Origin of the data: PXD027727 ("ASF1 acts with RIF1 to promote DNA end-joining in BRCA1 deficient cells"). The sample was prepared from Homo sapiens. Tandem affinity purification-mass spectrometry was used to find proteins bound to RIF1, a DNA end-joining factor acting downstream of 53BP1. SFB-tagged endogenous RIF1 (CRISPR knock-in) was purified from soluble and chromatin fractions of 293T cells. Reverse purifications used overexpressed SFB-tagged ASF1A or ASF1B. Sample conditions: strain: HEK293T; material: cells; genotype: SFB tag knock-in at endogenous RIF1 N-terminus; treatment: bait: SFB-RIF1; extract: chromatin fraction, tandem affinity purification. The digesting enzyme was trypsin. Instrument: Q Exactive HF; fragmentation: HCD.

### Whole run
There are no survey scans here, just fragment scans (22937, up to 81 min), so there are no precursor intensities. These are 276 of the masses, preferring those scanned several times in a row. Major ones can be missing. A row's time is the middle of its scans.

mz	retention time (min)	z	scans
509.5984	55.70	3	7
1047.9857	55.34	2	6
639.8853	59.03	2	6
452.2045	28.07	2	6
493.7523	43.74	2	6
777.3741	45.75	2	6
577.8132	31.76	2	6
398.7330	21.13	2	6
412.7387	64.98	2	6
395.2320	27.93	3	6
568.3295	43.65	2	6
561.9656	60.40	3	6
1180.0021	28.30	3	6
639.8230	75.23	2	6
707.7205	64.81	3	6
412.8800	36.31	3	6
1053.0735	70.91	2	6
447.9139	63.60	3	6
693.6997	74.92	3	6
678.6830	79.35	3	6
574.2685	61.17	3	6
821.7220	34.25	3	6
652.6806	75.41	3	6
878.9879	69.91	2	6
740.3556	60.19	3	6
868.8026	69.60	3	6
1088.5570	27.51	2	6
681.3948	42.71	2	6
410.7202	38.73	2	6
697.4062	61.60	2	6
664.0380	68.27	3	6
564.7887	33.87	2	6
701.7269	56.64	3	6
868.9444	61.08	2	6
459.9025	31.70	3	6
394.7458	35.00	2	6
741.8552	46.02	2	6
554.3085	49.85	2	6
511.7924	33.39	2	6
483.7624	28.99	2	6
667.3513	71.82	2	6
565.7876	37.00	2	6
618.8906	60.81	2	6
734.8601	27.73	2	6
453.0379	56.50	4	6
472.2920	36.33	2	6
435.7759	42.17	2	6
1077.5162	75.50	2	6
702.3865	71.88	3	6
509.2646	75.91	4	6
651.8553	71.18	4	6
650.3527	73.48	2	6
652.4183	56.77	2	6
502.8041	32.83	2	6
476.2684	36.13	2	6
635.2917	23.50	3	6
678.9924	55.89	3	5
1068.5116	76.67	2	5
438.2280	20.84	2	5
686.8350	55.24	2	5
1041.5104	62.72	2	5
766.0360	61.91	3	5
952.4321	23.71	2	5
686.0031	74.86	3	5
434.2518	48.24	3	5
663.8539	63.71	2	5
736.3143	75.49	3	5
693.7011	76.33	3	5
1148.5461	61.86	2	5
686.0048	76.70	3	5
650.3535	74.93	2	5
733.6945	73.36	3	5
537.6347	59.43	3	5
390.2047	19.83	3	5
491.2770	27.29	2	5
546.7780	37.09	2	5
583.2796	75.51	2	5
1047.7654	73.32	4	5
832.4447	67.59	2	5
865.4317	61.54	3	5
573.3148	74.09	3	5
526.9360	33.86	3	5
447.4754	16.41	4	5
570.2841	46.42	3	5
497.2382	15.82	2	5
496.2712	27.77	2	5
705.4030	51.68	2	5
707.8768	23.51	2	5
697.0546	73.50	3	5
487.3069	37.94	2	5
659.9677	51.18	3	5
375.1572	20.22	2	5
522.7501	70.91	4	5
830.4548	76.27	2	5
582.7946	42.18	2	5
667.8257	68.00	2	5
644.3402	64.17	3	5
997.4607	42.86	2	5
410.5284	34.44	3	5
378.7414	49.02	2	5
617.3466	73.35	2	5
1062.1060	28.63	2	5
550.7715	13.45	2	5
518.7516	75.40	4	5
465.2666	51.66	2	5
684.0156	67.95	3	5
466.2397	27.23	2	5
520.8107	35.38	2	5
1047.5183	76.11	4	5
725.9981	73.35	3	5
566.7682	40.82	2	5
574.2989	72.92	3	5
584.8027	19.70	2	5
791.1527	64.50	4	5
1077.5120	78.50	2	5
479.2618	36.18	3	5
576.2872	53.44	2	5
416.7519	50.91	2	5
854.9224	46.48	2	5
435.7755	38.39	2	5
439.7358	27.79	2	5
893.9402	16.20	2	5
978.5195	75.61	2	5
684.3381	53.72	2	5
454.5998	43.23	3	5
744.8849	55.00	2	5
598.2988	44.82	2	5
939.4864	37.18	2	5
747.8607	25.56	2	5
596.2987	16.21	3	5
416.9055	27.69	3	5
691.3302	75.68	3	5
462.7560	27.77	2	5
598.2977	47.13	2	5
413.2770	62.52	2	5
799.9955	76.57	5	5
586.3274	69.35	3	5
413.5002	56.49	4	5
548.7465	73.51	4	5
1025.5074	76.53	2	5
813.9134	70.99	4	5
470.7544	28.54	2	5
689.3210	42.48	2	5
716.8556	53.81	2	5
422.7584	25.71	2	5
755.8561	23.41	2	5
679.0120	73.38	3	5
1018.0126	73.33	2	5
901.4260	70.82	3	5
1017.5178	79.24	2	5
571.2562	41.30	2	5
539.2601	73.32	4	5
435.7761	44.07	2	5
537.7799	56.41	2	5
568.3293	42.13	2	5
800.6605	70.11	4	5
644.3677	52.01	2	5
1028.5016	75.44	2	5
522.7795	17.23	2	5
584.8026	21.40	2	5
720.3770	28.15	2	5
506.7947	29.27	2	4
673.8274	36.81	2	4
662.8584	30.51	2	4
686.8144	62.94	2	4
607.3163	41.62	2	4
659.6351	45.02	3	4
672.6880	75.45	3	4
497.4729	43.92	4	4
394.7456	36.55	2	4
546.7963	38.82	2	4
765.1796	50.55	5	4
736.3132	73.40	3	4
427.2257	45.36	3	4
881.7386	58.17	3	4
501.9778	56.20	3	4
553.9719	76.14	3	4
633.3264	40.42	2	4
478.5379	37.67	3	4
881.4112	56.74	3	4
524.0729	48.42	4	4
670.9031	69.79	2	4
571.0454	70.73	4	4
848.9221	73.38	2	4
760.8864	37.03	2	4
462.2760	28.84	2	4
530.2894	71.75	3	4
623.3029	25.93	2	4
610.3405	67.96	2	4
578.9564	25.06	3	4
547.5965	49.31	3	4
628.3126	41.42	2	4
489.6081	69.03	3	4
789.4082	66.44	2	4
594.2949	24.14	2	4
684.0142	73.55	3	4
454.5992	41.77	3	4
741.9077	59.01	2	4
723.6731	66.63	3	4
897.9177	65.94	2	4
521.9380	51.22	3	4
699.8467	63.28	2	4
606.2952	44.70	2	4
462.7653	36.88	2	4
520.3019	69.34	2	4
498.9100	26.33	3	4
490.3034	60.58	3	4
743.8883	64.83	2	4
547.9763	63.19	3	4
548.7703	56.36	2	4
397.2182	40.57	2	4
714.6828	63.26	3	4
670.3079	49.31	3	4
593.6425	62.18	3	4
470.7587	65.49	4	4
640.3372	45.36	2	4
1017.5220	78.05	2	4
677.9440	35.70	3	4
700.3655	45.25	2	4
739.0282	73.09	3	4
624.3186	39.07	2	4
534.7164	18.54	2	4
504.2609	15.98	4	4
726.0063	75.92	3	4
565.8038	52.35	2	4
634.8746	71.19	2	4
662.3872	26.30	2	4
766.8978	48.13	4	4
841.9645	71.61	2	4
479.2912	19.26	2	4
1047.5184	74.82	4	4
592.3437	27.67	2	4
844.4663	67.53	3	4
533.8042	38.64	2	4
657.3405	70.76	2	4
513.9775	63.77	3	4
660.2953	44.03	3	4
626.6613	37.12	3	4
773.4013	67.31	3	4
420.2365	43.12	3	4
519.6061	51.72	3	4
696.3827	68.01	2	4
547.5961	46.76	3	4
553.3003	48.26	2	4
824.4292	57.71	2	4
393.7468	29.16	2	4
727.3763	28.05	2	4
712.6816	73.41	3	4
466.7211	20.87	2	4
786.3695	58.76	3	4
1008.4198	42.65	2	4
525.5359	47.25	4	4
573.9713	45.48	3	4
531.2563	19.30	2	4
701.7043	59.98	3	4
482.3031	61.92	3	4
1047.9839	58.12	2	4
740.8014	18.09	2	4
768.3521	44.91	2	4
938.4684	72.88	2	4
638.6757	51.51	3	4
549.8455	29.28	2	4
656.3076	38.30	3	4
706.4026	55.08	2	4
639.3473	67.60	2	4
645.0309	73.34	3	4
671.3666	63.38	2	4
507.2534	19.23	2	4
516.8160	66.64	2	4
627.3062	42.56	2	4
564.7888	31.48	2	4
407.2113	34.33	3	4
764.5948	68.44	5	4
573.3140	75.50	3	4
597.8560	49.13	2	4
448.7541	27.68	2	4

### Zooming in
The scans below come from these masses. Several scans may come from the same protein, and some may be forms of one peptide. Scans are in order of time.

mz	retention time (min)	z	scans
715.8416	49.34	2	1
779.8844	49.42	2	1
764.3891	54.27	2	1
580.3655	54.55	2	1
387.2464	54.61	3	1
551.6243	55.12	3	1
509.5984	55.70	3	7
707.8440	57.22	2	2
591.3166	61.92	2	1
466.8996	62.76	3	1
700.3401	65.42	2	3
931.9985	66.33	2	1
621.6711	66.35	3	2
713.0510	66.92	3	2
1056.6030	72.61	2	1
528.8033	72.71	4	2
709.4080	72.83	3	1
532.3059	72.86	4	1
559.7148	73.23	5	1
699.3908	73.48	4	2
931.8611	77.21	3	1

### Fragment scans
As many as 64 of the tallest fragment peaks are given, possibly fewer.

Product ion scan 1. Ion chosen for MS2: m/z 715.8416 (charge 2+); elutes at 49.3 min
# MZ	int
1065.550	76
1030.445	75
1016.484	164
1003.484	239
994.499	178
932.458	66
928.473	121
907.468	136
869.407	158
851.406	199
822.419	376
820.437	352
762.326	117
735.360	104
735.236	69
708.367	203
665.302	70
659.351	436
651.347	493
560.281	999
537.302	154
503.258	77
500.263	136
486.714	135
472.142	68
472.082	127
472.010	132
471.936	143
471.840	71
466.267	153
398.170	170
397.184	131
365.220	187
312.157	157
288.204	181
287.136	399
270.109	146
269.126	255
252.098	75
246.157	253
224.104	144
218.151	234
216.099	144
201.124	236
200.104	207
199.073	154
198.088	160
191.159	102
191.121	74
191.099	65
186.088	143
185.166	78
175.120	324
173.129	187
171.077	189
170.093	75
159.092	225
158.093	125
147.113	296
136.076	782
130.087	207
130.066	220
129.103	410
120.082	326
Potential peptides:
  QSAQFW[Dioxidation]NATFAK: fairly high
Source protein: Telomere-associated protein RIF1 (RIF1, Q5UIP0)
Assignments:
120.082,imm. F
129.103,y1-H2O
130.087,y1-NH3
147.113,y1
159.092,imm. W
198.088,b2-H2O
199.073,b2-NH3
201.124,y2-NH3
216.099,b2
218.151,y2
269.126,b3-H2O
270.109,b3-NH3
287.136,b3
365.220,y3
397.184,b4-H2O
398.170,b4-NH3
466.267,y4
537.302,y5
651.347,y6
762.326,b6-H2O
851.406,y7-H2O
869.407,y7
1016.484,y8

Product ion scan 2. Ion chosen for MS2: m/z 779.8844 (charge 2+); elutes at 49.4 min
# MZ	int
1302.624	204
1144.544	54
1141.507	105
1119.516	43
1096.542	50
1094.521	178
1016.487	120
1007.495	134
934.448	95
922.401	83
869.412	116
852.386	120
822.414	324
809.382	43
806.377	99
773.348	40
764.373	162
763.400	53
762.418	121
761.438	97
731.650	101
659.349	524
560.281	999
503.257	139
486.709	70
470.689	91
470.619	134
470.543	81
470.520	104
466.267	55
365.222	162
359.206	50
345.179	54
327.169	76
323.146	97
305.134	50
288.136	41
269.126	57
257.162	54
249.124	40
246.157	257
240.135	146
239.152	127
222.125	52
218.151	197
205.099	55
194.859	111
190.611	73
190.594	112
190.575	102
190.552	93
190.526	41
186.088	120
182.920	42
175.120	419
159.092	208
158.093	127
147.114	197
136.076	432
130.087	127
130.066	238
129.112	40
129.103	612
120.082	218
Compared with scan 1, the neutral mass is about 128.09 Da heavier. Shared peaks include that scan's y1, y2, y3, y4, y7 and y8.
Potential peptides:
  KQSAQFW[Dioxidation]NATFAK: fairly high
Source protein: Telomere-associated protein RIF1 (RIF1, Q5UIP0)
Assignments:
120.082,imm. F
129.103,y1-H2O
130.087,y1-NH3
147.114,y1
159.092,imm. W
218.151,y2
239.152,b2-H2O
240.135,b2-NH3
257.162,b2
327.169,b3-NH3
365.222,y3
466.267,y4
852.386,y7-NH3
869.412,y7
1016.487,y8
1144.544,y9
1302.624,y11

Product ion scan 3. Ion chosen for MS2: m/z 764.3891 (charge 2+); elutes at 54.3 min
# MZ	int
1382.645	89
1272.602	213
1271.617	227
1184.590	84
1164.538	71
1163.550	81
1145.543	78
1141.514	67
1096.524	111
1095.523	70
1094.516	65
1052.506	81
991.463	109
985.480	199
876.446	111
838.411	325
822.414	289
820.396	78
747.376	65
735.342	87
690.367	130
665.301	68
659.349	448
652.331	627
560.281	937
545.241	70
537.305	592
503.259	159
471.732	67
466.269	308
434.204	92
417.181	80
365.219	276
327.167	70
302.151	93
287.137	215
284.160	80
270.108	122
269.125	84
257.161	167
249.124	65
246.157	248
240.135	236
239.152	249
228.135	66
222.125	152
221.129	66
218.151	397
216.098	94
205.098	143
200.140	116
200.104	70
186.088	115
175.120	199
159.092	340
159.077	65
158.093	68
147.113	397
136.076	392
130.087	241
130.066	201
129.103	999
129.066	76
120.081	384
Relative to scan 2, the neutral mass is about 30.99 Da lighter. The peaks in common include scan 2's b2, y1, y2, y3 and y4. Moved by the same mass: scan 2's y7 to 838.411, y8 to 985.480, y11 to 1271.617.
Potential peptides:
  KQSAQFWN[Deamidated]ATFAK: high
Source protein: Telomere-associated protein RIF1 (RIF1, Q5UIP0)
Assignments:
120.081,imm. F
129.103,y1-H2O
130.087,y1-NH3
147.113,y1
159.077,SA internal
159.092,imm. W
200.104,AQ internal
200.140,y2-H2O
216.098,QS internal
218.151,y2
221.129,TF-CO internal
239.152,b2-H2O
240.135,b2-NH3
249.124,TF internal
257.161,b2
269.125,QSA-H2O internal
287.137,QSA internal
327.167,b3-NH3
365.219,y3
434.204,SAQF internal
466.269,y4
537.305,y5
652.331,y6
690.367,b6
820.396,y7-H2O
838.411,y7
876.446,b7
985.480,y8
991.463,b8
1095.523,y9-H2O
1096.524,y9-NH3
1145.543,b10-H2O
1163.550,b10
1184.590,y10
1271.617,y11
1382.645,y12-NH3

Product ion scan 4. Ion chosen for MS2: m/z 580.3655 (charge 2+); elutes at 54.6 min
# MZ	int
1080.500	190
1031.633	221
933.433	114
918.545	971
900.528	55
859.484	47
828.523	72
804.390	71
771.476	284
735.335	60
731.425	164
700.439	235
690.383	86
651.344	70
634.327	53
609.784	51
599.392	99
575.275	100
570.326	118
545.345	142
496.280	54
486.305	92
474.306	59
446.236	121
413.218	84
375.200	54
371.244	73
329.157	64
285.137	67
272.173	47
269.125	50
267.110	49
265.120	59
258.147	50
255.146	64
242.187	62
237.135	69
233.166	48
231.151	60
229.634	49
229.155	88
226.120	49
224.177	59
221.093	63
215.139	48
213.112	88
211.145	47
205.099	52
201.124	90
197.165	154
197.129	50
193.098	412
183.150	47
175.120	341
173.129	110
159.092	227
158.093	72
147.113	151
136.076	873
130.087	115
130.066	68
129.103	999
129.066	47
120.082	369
Potential peptides:
  KIFATLTRPL: high
Source protein: Telomere-associated protein RIF1 (RIF1, Q5UIP0)
Assignments:
120.082,imm. F
211.145,y2-H2O
224.177,b2-H2O
229.155,y2
242.187,b2
272.173,b5-H2O++
371.244,b3-H2O
486.305,y4
599.392,y5
700.439,y6
771.476,y7
900.528,y8-H2O
918.545,y8
1031.633,y9

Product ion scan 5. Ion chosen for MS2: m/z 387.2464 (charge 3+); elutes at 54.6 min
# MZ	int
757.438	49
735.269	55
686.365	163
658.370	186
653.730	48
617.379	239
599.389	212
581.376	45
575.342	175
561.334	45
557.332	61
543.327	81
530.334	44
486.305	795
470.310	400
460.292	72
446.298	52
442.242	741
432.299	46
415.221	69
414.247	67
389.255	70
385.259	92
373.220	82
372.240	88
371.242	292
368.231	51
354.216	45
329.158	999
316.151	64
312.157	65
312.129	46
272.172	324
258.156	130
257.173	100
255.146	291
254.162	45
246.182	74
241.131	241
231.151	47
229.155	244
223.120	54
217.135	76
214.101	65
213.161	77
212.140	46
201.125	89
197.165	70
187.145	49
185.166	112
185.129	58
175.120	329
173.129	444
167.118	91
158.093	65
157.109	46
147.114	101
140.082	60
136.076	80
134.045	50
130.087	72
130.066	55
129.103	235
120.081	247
Same neutral mass as scan 4, at another charge and at about the same time. The peaks in common include scan 4's y2, y4 and y5.
Potential peptides:
  KIFATLTRPL: high
Source protein: Telomere-associated protein RIF1 (RIF1, Q5UIP0)
Assignments:
120.081,imm. F
229.155,y2
272.172,b5-H2O++
368.231,y3-NH3
371.242,b3-H2O
385.259,y3
389.255,b3
432.299,a4
460.292,b4
486.305,y4
543.327,b5-H2O
561.334,b5
581.376,y5-H2O
599.389,y5

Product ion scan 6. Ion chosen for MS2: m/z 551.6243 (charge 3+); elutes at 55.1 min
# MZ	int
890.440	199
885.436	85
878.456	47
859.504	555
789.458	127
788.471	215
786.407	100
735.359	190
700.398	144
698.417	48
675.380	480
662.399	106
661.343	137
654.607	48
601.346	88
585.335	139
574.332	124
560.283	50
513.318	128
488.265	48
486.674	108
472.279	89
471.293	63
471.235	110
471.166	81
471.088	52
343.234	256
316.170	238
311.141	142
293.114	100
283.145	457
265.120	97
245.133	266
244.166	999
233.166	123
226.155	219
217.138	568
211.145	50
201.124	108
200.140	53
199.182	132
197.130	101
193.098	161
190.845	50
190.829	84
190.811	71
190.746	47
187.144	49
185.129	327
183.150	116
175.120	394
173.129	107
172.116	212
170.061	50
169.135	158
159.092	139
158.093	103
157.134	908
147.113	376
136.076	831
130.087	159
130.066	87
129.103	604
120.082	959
Potential peptides:
  ALFYENSKLDEVPK: high
Source protein: Telomere-associated protein RIF1 (RIF1, Q5UIP0)
Assignments:
120.082,imm. F
129.103,y1-H2O
130.087,y1-NH3
136.076,imm. Y
147.113,y1
157.134,a2
185.129,b2
226.155,y2-H2O
244.166,y2
343.234,y3
472.279,y4
661.343,y11++

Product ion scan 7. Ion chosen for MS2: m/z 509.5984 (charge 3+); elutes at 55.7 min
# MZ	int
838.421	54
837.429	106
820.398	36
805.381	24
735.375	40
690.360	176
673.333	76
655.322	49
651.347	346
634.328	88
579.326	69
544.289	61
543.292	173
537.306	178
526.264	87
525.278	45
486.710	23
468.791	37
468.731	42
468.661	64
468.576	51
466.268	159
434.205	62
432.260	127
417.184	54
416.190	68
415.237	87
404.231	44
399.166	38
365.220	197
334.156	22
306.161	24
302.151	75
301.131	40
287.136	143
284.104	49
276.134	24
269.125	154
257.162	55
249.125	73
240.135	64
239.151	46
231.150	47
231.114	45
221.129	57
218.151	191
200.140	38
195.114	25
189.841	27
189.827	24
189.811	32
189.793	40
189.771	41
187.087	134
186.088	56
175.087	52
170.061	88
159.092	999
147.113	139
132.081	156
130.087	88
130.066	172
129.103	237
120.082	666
Compared with scan 3, this peptide measures about 0.99 Da lighter. The peaks in common include scan 3's b2, b6, y1, y2, y3, y4 and y5. Shifted by that mass: that scan's y6 to 651.347, y7 to 837.429.
Potential peptides:
  KQSAQFWNATFAK: high
Source protein: Telomere-associated protein RIF1 (RIF1, Q5UIP0)
Assignments:
120.082,imm. F
129.103,y1-H2O
130.087,y1-NH3
147.113,y1
159.092,imm. W
186.088,NA internal
200.140,y2-H2O
218.151,y2
221.129,TF-CO internal
231.114,TF-H2O internal
239.151,b2-H2O
240.135,b2-NH3
249.125,TF internal
257.162,b2
269.125,QSA-H2O internal
276.134,QF internal
287.136,QSA internal
301.131,WN internal
306.161,FW-CO internal
334.156,FW internal
365.220,y3
434.205,SAQF internal
466.268,y4
525.278,b5-H2O
526.264,b5-NH3
537.306,y5
543.292,b5
634.328,y6-NH3
651.347,y6
655.322,b11++
673.333,b6-NH3
690.360,b6
820.398,y7-NH3
837.429,y7

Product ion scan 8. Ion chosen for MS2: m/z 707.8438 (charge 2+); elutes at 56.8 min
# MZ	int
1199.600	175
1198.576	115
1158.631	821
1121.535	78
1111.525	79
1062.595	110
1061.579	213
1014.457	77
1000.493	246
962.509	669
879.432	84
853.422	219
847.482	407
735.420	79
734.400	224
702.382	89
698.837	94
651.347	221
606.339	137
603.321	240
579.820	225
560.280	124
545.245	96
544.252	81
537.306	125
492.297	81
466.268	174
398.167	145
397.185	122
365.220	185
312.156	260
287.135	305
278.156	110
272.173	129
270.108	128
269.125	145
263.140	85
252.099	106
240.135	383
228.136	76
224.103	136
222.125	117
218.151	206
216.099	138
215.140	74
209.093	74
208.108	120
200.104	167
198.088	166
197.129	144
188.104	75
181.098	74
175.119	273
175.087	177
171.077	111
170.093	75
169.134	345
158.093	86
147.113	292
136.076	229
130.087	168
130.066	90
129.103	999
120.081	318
Compared with scan 1, the neutral mass is about 16.00 Da lighter. The peaks in common include scan 1's b2, b3, y1, y2, y3, y4, y5 and y6. Moved by the same mass: scan 1's y7 to 853.422, y8 to 1000.493.
Potential peptides:
  QSAQFW[Oxidation]NATFAK: fairly high
Source protein: Telomere-associated protein RIF1 (RIF1, Q5UIP0)
Assignments:
120.081,imm. F
129.103,y1-H2O
130.087,y1-NH3
147.113,y1
188.104,a2
198.088,b2-H2O
216.099,b2
218.151,y2
269.125,b3-H2O
270.108,b3-NH3
287.135,b3
365.220,y3
397.185,b4-H2O
398.167,b4-NH3
466.268,y4
537.306,y5
544.252,b5-H2O
651.347,y6
698.837,precursor-H2O++
853.422,y7
1000.493,y8
1111.525,y9-NH3
1199.600,y10

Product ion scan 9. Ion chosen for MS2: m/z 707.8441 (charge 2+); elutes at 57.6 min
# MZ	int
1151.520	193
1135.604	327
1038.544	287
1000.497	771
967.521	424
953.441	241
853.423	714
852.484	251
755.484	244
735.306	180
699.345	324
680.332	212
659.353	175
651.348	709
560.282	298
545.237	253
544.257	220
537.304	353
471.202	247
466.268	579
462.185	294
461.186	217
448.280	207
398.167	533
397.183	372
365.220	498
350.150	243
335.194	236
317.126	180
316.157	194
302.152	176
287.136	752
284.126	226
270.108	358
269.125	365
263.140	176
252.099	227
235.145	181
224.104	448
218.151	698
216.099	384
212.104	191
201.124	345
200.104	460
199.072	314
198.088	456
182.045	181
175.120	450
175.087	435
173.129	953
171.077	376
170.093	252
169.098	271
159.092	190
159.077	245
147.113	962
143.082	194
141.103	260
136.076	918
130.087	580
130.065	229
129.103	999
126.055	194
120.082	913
Same precursor as scan 8. Recurring here: that scan's y1, y2, y3, y4, y5, y6, y7 and y8.
Potential peptides:
  QSAQFW[Oxidation]NATFAK: fairly high
Source protein: Telomere-associated protein RIF1 (RIF1, Q5UIP0)
Assignments:
120.082,imm. F
129.103,y1-H2O
130.087,y1-NH3
147.113,y1
159.077,SA internal
159.092,imm. W
198.088,b2-H2O
199.072,b2-NH3
200.104,AQ internal
201.124,y2-NH3
216.099,b2
218.151,y2
269.125,b3-H2O
270.108,b3-NH3
287.136,b3
317.126,W[Oxidation]N internal
350.150,FW[Oxidation] internal
365.220,y3
397.183,b4-H2O
398.167,b4-NH3
466.268,y4
537.304,y5
544.257,b5-H2O
545.237,b5-NH3
651.348,y6
853.423,y7
1000.497,y8

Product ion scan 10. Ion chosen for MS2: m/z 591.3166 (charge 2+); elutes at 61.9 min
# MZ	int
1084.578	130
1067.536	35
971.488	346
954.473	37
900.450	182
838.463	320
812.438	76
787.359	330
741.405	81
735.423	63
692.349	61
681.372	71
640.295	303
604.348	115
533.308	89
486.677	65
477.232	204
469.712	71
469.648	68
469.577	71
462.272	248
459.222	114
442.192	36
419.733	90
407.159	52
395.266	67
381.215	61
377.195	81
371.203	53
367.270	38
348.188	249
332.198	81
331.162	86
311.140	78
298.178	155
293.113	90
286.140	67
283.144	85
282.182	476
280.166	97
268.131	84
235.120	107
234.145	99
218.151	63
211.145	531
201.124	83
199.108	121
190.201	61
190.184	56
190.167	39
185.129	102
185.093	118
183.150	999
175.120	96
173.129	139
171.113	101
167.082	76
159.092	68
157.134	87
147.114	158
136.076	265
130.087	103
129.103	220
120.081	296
Potential peptides:
  PLALFYENSK: high
Source protein: Telomere-associated protein RIF1 (RIF1, Q5UIP0)
Assignments:
120.081,imm. F
129.103,y1-H2O
130.087,y1-NH3
136.076,imm. Y
147.114,y1
157.134,LA-CO internal
183.150,a2
185.129,LA internal
211.145,b2
234.145,y2
282.182,b3
283.144,FY-CO internal
293.113,YE internal
311.140,FY internal
331.162,y3-NH3
332.198,ALF internal
348.188,y3
367.270,a4
395.266,b4
407.159,YEN internal
459.222,y4-H2O
477.232,y4
640.295,y5
787.359,y6
900.450,y7
971.488,y8
1067.536,y9-NH3
1084.578,y9

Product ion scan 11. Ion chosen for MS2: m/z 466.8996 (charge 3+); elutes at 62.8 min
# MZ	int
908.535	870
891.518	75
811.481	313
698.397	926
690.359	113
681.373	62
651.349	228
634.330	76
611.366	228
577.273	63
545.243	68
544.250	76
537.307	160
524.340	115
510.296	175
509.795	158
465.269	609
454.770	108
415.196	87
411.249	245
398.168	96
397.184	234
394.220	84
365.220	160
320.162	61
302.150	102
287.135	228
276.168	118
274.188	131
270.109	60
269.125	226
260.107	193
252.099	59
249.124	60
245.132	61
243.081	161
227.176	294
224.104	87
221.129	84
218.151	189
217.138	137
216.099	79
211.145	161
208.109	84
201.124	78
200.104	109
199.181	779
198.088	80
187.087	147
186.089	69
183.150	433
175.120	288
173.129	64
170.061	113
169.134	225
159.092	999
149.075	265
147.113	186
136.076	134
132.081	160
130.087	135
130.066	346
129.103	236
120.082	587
Compared with scan 8, this peptide measures about 16.00 Da lighter. Recurring here: that scan's b2, b3, y1, y2, y3, y5 and y6.
Potential peptides:
  QSAQFWNATFAK: high
Source protein: Telomere-associated protein RIF1 (RIF1, Q5UIP0)
Assignments:
120.082,imm. F
129.103,y1-H2O
130.087,y1-NH3
147.113,y1
159.092,imm. W
198.088,b2-H2O
201.124,y2-NH3
216.099,b2
218.151,y2
269.125,b3-H2O
270.109,b3-NH3
287.135,b3
302.150,ATF-H2O internal
320.162,ATF internal
365.220,y3
397.184,b4-H2O
398.168,b4-NH3
415.196,b4
537.307,y5
544.250,b5-H2O
545.243,b5-NH3
651.349,y6

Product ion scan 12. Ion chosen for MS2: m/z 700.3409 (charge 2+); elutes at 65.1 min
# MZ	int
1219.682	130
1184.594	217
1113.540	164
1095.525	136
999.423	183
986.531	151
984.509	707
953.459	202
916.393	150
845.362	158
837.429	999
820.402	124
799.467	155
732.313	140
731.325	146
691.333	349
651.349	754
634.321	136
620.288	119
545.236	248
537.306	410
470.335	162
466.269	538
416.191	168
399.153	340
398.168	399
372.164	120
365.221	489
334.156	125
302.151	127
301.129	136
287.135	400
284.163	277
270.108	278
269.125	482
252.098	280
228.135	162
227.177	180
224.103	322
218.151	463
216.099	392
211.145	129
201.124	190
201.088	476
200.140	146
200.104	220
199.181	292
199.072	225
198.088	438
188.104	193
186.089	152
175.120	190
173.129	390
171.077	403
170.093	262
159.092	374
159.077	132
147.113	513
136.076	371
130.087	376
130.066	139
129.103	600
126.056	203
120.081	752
Against scan 11, the neutral mass is about 0.99 Da heavier. Recurring here: scan 11's b2, b3, y1, y2, y3, y5 and y6.
Potential peptides:
  QSAQ[Deamidated]FWNATFAK: high
Source protein: Telomere-associated protein RIF1 (RIF1, Q5UIP0)
Assignments:
120.081,imm. F
129.103,y1-H2O
130.087,y1-NH3
147.113,y1
159.077,SA internal
159.092,imm. W
186.089,NA internal
188.104,a2
198.088,b2-H2O
199.072,b2-NH3
200.140,y2-H2O
201.088,AQ[Deamidated] internal
201.124,y2-NH3
216.099,b2
218.151,y2
269.125,b3-H2O
270.108,b3-NH3
287.135,b3
301.129,WN internal
334.156,FW internal
365.221,y3
398.168,b4-H2O
399.153,b4-NH3
466.269,y4
537.306,y5
545.236,b5-H2O
634.321,y6-NH3
651.349,y6
691.333,precursor-H2O++
731.325,b6-H2O
820.402,y7-NH3
837.429,y7
845.362,b7-H2O
916.393,b8-H2O
1095.525,y9-H2O
1113.540,y9

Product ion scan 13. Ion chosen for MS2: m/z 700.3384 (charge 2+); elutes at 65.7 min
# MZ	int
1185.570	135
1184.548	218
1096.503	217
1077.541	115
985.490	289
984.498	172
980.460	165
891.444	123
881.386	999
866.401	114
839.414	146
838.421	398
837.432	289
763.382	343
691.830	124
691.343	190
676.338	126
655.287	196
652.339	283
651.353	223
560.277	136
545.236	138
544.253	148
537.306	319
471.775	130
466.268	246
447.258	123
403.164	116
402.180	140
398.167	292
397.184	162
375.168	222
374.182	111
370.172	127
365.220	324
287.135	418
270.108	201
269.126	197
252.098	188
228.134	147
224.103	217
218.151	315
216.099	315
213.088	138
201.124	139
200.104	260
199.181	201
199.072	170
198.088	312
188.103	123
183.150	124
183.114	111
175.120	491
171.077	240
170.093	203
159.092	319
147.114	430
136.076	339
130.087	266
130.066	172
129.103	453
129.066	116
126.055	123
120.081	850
The same precursor as scan 12. A modification may sit on another residue here, which would move the fragments between the two sites. The peaks in common include scan 12's b2, b3, y1, y2, y3, y4 and y5.
Potential peptides:
  QSAQFWN[Deamidated]ATFAK: fairly high
Source protein: Telomere-associated protein RIF1 (RIF1, Q5UIP0)
Assignments:
120.081,imm. F
129.103,y1-H2O
130.087,y1-NH3
147.114,y1
159.092,imm. W
188.103,a2
198.088,b2-H2O
199.072,b2-NH3
200.104,AQ internal
201.124,y2-NH3
216.099,b2
218.151,y2
269.126,b3-H2O
270.108,b3-NH3
287.135,b3
365.220,y3
397.184,b4-H2O
398.167,b4-NH3
466.268,y4
537.306,y5
544.253,b5-H2O
545.236,b5-NH3
652.339,y6
691.830,precursor-NH3++
838.421,y7
985.490,y8
1096.503,y9-NH3

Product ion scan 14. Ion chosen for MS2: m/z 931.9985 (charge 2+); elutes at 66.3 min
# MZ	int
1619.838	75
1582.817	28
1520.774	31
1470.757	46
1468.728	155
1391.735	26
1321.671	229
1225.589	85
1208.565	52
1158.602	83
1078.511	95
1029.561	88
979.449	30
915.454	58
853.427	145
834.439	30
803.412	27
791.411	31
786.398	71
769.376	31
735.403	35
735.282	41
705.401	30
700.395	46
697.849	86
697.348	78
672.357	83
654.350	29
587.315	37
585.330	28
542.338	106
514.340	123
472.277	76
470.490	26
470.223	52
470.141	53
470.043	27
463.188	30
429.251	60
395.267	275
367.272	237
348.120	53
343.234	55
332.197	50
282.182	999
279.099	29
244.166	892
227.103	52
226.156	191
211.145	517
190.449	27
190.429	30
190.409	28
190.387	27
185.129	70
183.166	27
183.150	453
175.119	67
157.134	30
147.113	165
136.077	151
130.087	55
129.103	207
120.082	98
Compared with scan 6, this peptide measures about 210.13 Da heavier. Shared peaks include that scan's y1, y2, y3 and y4. Shifted by that mass: that scan's b2 to 395.267 (b4 here).
Potential peptides:
  PLALFYENSKLDEVPK: high
Source protein: Telomere-associated protein RIF1 (RIF1, Q5UIP0)
Assignments:
120.082,imm. F
129.103,y1-H2O
130.087,y1-NH3
136.077,imm. Y
147.113,y1
157.134,LA-CO internal
183.150,a2
185.129,LA internal
211.145,b2
226.156,y2-H2O
244.166,y2
282.182,b3
332.197,ALF internal
343.234,y3
367.272,a4
395.267,b4
472.277,y4
514.340,a5
542.338,b5
700.395,y6
705.401,b6
791.411,y13++
834.439,b7
1029.561,y9
1158.602,y10
1321.671,y11
1391.735,b12
1468.728,y12
1520.774,b13
1619.838,b14

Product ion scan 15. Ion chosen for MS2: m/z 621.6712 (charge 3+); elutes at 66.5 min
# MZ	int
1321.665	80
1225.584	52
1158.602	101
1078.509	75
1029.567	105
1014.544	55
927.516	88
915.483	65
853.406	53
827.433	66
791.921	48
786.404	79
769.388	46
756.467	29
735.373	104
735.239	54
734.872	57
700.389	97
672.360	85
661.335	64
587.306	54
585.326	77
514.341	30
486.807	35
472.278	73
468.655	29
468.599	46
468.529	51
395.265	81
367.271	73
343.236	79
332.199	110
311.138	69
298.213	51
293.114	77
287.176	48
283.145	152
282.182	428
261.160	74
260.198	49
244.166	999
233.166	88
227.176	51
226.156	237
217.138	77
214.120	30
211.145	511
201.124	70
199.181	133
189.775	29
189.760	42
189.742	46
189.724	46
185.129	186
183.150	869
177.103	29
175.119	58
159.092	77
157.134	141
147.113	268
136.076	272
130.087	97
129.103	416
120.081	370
The same neutral mass as scan 14, at another charge and at about the same time. Recurring here: scan 14's y1, y2, y3, y4, y6, y9, y10 and y11.
Potential peptides:
  PLALFYENSKLDEVPK: high
Source protein: Telomere-associated protein RIF1 (RIF1, Q5UIP0)
Assignments:
120.081,imm. F
129.103,y1-H2O
130.087,y1-NH3
136.076,imm. Y
147.113,y1
157.134,LA-CO internal
183.150,a2
185.129,LA internal
211.145,b2
226.156,y2-H2O
233.166,LF-CO internal
244.166,y2
261.160,LF internal
282.182,b3
283.145,FY-CO internal
293.114,YE internal
298.213,LAL internal
311.138,FY internal
332.199,ALF internal
343.236,y3
367.271,a4
395.265,b4
472.278,y4
587.306,y5
661.335,y11++
700.389,y6
734.872,y12++
1029.567,y9
1158.602,y10
1321.665,y11

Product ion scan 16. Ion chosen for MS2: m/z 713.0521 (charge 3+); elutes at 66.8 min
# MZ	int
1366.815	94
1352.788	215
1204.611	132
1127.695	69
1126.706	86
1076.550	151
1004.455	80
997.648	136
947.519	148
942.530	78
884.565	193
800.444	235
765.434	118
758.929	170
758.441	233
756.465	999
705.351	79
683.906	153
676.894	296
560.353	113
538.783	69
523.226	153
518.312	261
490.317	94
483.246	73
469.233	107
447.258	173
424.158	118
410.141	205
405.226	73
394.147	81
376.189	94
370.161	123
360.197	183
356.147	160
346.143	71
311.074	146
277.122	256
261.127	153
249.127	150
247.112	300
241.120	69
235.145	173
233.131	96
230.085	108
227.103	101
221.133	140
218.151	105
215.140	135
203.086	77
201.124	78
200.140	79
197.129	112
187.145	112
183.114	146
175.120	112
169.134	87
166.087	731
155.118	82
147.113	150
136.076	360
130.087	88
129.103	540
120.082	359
Potential peptides:
  VM[Oxidation]M[Dioxidation]LVYPEELKPVLTQAK: fairly high
Source protein: Telomere-associated protein RIF1 (RIF1, Q5UIP0)
Assignments:
129.103,y1-H2O
130.087,y1-NH3
136.076,imm. Y
147.113,y1
183.114,b2-CH4SO
200.140,y2-H2O
201.124,y2-NH3
218.151,y2
247.112,b2
346.143,b3-CH4SO
356.147,PEE internal
376.189,M[Dioxidation]LV internal
410.141,b3
424.158,M[Oxidation]M[Dioxidation]L internal
447.258,y4
469.233,PEEL internal
490.317,y9-H2O++
523.226,b4
676.894,y12++
756.465,y7
884.565,y8
997.648,y9
1352.788,y12

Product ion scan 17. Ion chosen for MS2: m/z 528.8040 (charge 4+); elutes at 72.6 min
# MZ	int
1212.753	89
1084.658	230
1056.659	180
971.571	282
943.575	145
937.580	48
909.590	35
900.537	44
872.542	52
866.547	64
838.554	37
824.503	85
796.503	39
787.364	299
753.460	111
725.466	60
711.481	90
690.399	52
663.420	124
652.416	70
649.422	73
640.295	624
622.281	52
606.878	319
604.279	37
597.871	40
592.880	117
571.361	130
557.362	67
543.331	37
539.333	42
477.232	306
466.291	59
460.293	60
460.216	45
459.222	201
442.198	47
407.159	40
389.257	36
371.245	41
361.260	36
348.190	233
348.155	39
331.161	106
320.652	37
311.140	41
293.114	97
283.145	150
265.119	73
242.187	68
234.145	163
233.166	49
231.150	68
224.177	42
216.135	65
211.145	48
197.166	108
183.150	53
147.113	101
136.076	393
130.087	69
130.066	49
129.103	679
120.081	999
Relative to scan 10, this peptide measures about 930.57 Da heavier. The peaks in common include that scan's y1, y2, y3, y4, y5 and y6. Shifted by that mass: that scan's b3 to 1212.753 (b11 here).
Potential peptides:
  KIFATLTRPLALFYENSK: high
Source protein: Telomere-associated protein RIF1 (RIF1, Q5UIP0)
Assignments:
120.081,imm. F
129.103,y1-H2O
130.087,y1-NH3
136.076,imm. Y
147.113,y1
183.150,PL-CO internal
211.145,PL internal
216.135,y2-H2O
224.177,b2-H2O
234.145,y2
242.187,b2
265.119,YE-CO internal
283.145,FY-CO internal
293.114,YE internal
311.140,FY internal
320.652,y5++
331.161,y3-NH3
348.190,y3
361.260,a3
371.245,b3-H2O
389.257,b3
407.159,YEN internal
459.222,y4-H2O
460.293,b4
466.291,b8++
477.232,y4
543.331,b5-H2O
571.361,b10++
597.871,b11-H2O++
606.878,b11++
622.281,y5-H2O
640.295,y5
663.420,b12++
787.364,y6
1212.753,b11

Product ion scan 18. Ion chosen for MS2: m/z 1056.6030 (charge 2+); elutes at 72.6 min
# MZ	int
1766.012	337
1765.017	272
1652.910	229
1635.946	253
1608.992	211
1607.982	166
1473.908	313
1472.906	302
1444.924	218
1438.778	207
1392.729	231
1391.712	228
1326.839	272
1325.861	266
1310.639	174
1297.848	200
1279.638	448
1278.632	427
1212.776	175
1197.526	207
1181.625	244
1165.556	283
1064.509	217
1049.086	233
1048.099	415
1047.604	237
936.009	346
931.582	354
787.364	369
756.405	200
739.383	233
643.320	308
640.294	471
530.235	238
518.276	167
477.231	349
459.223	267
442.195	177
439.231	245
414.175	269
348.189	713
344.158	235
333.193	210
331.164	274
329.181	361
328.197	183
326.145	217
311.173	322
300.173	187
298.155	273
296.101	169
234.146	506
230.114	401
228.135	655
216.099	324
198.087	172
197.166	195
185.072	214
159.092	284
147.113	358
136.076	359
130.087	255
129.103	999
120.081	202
The same neutral mass as scan 17, at another charge and at about the same time. The peaks in common include that scan's y1, y2, y3, y4, y5 and y6.
Potential peptides:
  KIFATLTRPLALFYENSK: high
Source protein: Telomere-associated protein RIF1 (RIF1, Q5UIP0)
Assignments:
120.081,imm. F
129.103,y1-H2O
130.087,y1-NH3
136.076,imm. Y
147.113,y1
234.146,y2
331.164,y3-NH3
348.189,y3
459.223,y4-H2O
477.231,y4
640.294,y5
787.364,y6
931.582,b8
936.009,y16++
1047.604,precursor-H2O++
1048.099,precursor-NH3++
1181.625,y10
1438.778,y12
1472.906,b13
1473.908,b13 iso1
1652.910,y14
1765.017,b15
1766.012,b15 iso1

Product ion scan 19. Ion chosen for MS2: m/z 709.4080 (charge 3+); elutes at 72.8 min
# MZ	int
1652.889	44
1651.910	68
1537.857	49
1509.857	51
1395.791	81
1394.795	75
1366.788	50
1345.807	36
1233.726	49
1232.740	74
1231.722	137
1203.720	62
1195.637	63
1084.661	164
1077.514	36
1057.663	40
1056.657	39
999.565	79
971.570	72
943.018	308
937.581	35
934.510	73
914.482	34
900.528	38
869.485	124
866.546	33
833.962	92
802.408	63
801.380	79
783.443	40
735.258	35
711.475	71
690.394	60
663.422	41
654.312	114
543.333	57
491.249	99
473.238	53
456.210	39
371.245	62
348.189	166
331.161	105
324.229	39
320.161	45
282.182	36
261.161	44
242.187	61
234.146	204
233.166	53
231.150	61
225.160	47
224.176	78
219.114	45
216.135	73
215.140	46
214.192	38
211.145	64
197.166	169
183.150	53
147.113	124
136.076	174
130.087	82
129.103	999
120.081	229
Against scan 18, the neutral mass is about 14.01 Da heavier. Recurring here: scan 18's y1, y2 and y3. Moved by the same mass, divided by the ion's charge: scan 18's y4 to 491.249, y5 to 654.312, y6 to 801.380, y10 to 1195.637, y16++ to 943.018.
Potential peptides:
  KIFATLTRPLALFYE[Methyl]NSK: fairly high
Source protein: Telomere-associated protein RIF1 (RIF1, Q5UIP0)
Assignments:
120.081,imm. F
129.103,y1-H2O
130.087,y1-NH3
136.076,imm. Y
147.113,y1
183.150,PL-CO internal
211.145,PL internal
214.192,a2
215.140,TL internal
216.135,y2-H2O
219.114,FA internal
224.176,b2-H2O
225.160,b2-NH3
233.166,IF-CO internal
234.146,y2
242.187,b2
261.161,IF internal
282.182,PLA internal
320.161,FAT internal
331.161,y3-NH3
348.189,y3
371.245,b3-H2O
473.238,y4-H2O
491.249,y4
543.333,b5-H2O
654.312,y5
663.422,b12++
783.443,y13++
801.380,y6
833.962,y14++
869.485,y15++
934.510,y16-NH3++
943.018,y16++
999.565,y17++
1195.637,y10

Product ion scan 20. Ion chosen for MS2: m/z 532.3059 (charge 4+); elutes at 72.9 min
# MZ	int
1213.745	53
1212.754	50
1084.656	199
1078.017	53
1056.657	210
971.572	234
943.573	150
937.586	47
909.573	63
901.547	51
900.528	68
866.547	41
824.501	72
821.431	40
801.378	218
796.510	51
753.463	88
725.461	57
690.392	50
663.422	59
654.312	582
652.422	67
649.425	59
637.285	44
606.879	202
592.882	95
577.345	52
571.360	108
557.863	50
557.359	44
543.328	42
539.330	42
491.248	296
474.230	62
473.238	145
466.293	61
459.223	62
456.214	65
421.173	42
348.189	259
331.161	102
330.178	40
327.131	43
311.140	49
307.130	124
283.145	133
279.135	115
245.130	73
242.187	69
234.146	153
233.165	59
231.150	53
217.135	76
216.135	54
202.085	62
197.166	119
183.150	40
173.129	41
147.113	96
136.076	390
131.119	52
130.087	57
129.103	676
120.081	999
The same neutral mass as scan 19, at another charge and at about the same time. Recurring here: scan 19's b2, b12++, y1, y2, y3, y4, y5 and y6.
Potential peptides:
  KIFATLTRPLALFYE[Methyl]NSK: fairly high
Source protein: Telomere-associated protein RIF1 (RIF1, Q5UIP0)
Assignments:
120.081,imm. F
129.103,y1-H2O
130.087,y1-NH3
136.076,imm. Y
147.113,y1
216.135,y2-H2O
234.146,y2
242.187,b2
279.135,YE[Methyl]-CO internal
283.145,FY-CO internal
307.130,YE[Methyl] internal
311.140,FY internal
330.178,y3-H2O
331.161,y3-NH3
348.189,y3
421.173,YE[Methyl]N internal
466.293,b8++
473.238,y4-H2O
491.248,y4
543.328,b5-H2O
571.360,b10++
606.879,b11++
637.285,y5-NH3
654.312,y5
663.422,b12++
801.378,y6
1212.754,b11

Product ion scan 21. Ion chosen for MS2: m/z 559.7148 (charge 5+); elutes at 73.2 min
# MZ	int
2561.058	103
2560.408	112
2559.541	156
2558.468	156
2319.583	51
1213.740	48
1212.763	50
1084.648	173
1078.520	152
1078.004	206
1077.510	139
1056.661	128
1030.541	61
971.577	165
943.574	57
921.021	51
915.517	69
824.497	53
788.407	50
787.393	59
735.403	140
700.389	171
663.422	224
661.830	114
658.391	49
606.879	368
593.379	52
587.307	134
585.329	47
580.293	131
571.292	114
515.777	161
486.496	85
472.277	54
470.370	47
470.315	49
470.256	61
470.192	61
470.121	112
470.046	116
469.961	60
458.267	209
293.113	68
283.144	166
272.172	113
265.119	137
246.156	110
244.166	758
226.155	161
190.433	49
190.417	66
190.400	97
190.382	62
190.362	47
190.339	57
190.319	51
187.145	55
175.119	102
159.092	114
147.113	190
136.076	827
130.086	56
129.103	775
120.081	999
Compared with scan 17, this peptide measures about 682.35 Da heavier. The peaks in common include scan 17's b11, b11++, b12++ and y1. Moved by the same mass, divided by the ion's charge: that scan's y3 to 1030.541 (y9 here), y5++ to 661.830 (y11++ here).
Potential peptides:
  KIFATLTRPLALFYEN[Deamidated]SKLDEVPK: fairly high
Source protein: Telomere-associated protein RIF1 (RIF1, Q5UIP0)
Assignments:
120.081,imm. F
129.103,y1-H2O
130.086,y1-NH3
136.076,imm. Y
147.113,y1
226.155,y2-H2O
244.166,y2
265.119,YE-CO internal
272.172,b5-H2O++
293.113,YE internal
458.267,y8++
472.277,y4
515.777,y9++
571.292,y10-H2O++
580.293,y10++
587.307,y5
606.879,b11++
661.830,y11++
663.422,b12++
700.389,y6
915.517,y8
1030.541,y9
1212.763,b11

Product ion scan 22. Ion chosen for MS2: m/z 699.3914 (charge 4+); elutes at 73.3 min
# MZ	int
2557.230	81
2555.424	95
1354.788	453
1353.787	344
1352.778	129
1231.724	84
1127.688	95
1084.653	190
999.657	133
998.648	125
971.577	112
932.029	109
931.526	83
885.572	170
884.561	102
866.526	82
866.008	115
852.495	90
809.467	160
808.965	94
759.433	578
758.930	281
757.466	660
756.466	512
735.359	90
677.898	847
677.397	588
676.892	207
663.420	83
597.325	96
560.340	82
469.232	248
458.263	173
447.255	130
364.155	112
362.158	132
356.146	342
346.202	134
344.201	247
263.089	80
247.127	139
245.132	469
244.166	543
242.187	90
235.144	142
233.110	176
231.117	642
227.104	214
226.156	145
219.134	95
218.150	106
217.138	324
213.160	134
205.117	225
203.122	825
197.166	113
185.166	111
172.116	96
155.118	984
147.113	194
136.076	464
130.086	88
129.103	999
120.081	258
Same neutral mass as scan 21, in a different charge state and at about the same time. The peaks in common include scan 21's b12++, y1, y2 and y8++.
Potential peptides:
  KIFATLTRPLALFYEN[Deamidated]SKLDEVPK: low
Source protein: Telomere-associated protein RIF1 (RIF1, Q5UIP0), if the peptide is right
Assignments:
120.081,imm. F
129.103,y1-H2O
130.086,y1-NH3
136.076,imm. Y
147.113,y1
226.156,y2-H2O
242.187,b2
244.166,y2
458.263,y8++
663.420,b12++
735.359,y12++
757.466,b7-H2O

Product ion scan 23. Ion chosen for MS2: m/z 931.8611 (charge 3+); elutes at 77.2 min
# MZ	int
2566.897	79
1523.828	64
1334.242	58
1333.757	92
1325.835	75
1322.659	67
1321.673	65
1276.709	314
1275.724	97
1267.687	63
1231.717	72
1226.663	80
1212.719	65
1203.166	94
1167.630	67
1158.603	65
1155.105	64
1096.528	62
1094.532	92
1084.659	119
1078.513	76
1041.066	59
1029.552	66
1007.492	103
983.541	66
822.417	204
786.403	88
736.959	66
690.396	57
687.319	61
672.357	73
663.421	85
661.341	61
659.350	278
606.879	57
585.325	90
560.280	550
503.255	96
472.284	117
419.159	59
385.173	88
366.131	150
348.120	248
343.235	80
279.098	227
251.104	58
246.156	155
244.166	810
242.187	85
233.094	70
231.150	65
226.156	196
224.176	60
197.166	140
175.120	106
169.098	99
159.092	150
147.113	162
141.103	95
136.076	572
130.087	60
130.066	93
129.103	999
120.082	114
Compared with scan 21, this peptide measures about 0.98 Da lighter. Shared peaks include scan 21's b11++, b12++, y1, y2 and y4. Shifted by that mass, divided by the ion's charge: that scan's y9 to 1029.552, y11++ to 661.341.
Potential peptides:
  KIFATLTRPLALFYENSKLDEVPK: high
Source protein: Telomere-associated protein RIF1 (RIF1, Q5UIP0)
Assignments:
120.082,imm. F
129.103,y1-H2O
130.087,y1-NH3
136.076,imm. Y
147.113,y1
224.176,b2-H2O
226.156,y2-H2O
242.187,b2
244.166,y2
343.235,y3
472.284,y4
606.879,b11++
661.341,y11++
663.421,b12++
736.959,b13++
983.541,b17++
1029.552,y9
1158.603,y10
1167.630,y20++
1203.166,y21++
1267.687,y22-H2O++
1275.724,b22++
1276.709,y22++
1321.673,y11
1325.835,b12

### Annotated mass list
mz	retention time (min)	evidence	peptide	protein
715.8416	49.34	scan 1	QSAQFW[Dioxidation]NATFAK	RIF1
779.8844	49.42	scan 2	KQSAQFW[Dioxidation]NATFAK	RIF1
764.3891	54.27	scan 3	KQSAQFWN[Deamidated]ATFAK	RIF1
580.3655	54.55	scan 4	KIFATLTRPL	RIF1
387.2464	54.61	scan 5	KIFATLTRPL	RIF1
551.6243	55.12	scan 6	ALFYENSKLDEVPK	RIF1
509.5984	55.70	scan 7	KQSAQFWNATFAK	RIF1
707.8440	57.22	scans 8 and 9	QSAQFW[Oxidation]NATFAK	RIF1
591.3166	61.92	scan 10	PLALFYENSK	RIF1
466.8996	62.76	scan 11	QSAQFWNATFAK	RIF1
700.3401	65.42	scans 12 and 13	QSAQ[Deamidated]FWNATFAK	RIF1
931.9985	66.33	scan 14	PLALFYENSKLDEVPK	RIF1
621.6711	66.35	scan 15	PLALFYENSKLDEVPK	RIF1
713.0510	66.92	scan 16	VM[Oxidation]M[Dioxidation]LVYPEELKPVLTQAK	RIF1
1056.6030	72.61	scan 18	KIFATLTRPLALFYENSK	RIF1
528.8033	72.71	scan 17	KIFATLTRPLALFYENSK	RIF1
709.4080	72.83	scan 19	KIFATLTRPLALFYE[Methyl]NSK	RIF1
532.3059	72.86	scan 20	KIFATLTRPLALFYE[Methyl]NSK	RIF1
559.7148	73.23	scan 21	KIFATLTRPLALFYEN[Deamidated]SKLDEVPK	RIF1
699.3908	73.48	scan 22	KIFATLTRPLALFYEN[Deamidated]SKLDEVPK (uncertain)	RIF1, if the peptide is right
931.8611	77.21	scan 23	KIFATLTRPLALFYENSKLDEVPK	RIF1

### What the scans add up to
- Scans 1, 2, 3, 4, 5, 6, 7, 8, 9, 10, 11, 12, 13, 14, 15, 16, 17, 18, 19, 20, 21 and 23: 9 peptides of Telomere-associated protein RIF1 (RIF1, Q5UIP0). These scans cover residues 853-876 and 929-959 of its 2472 residues. Scan 22 may belong here too.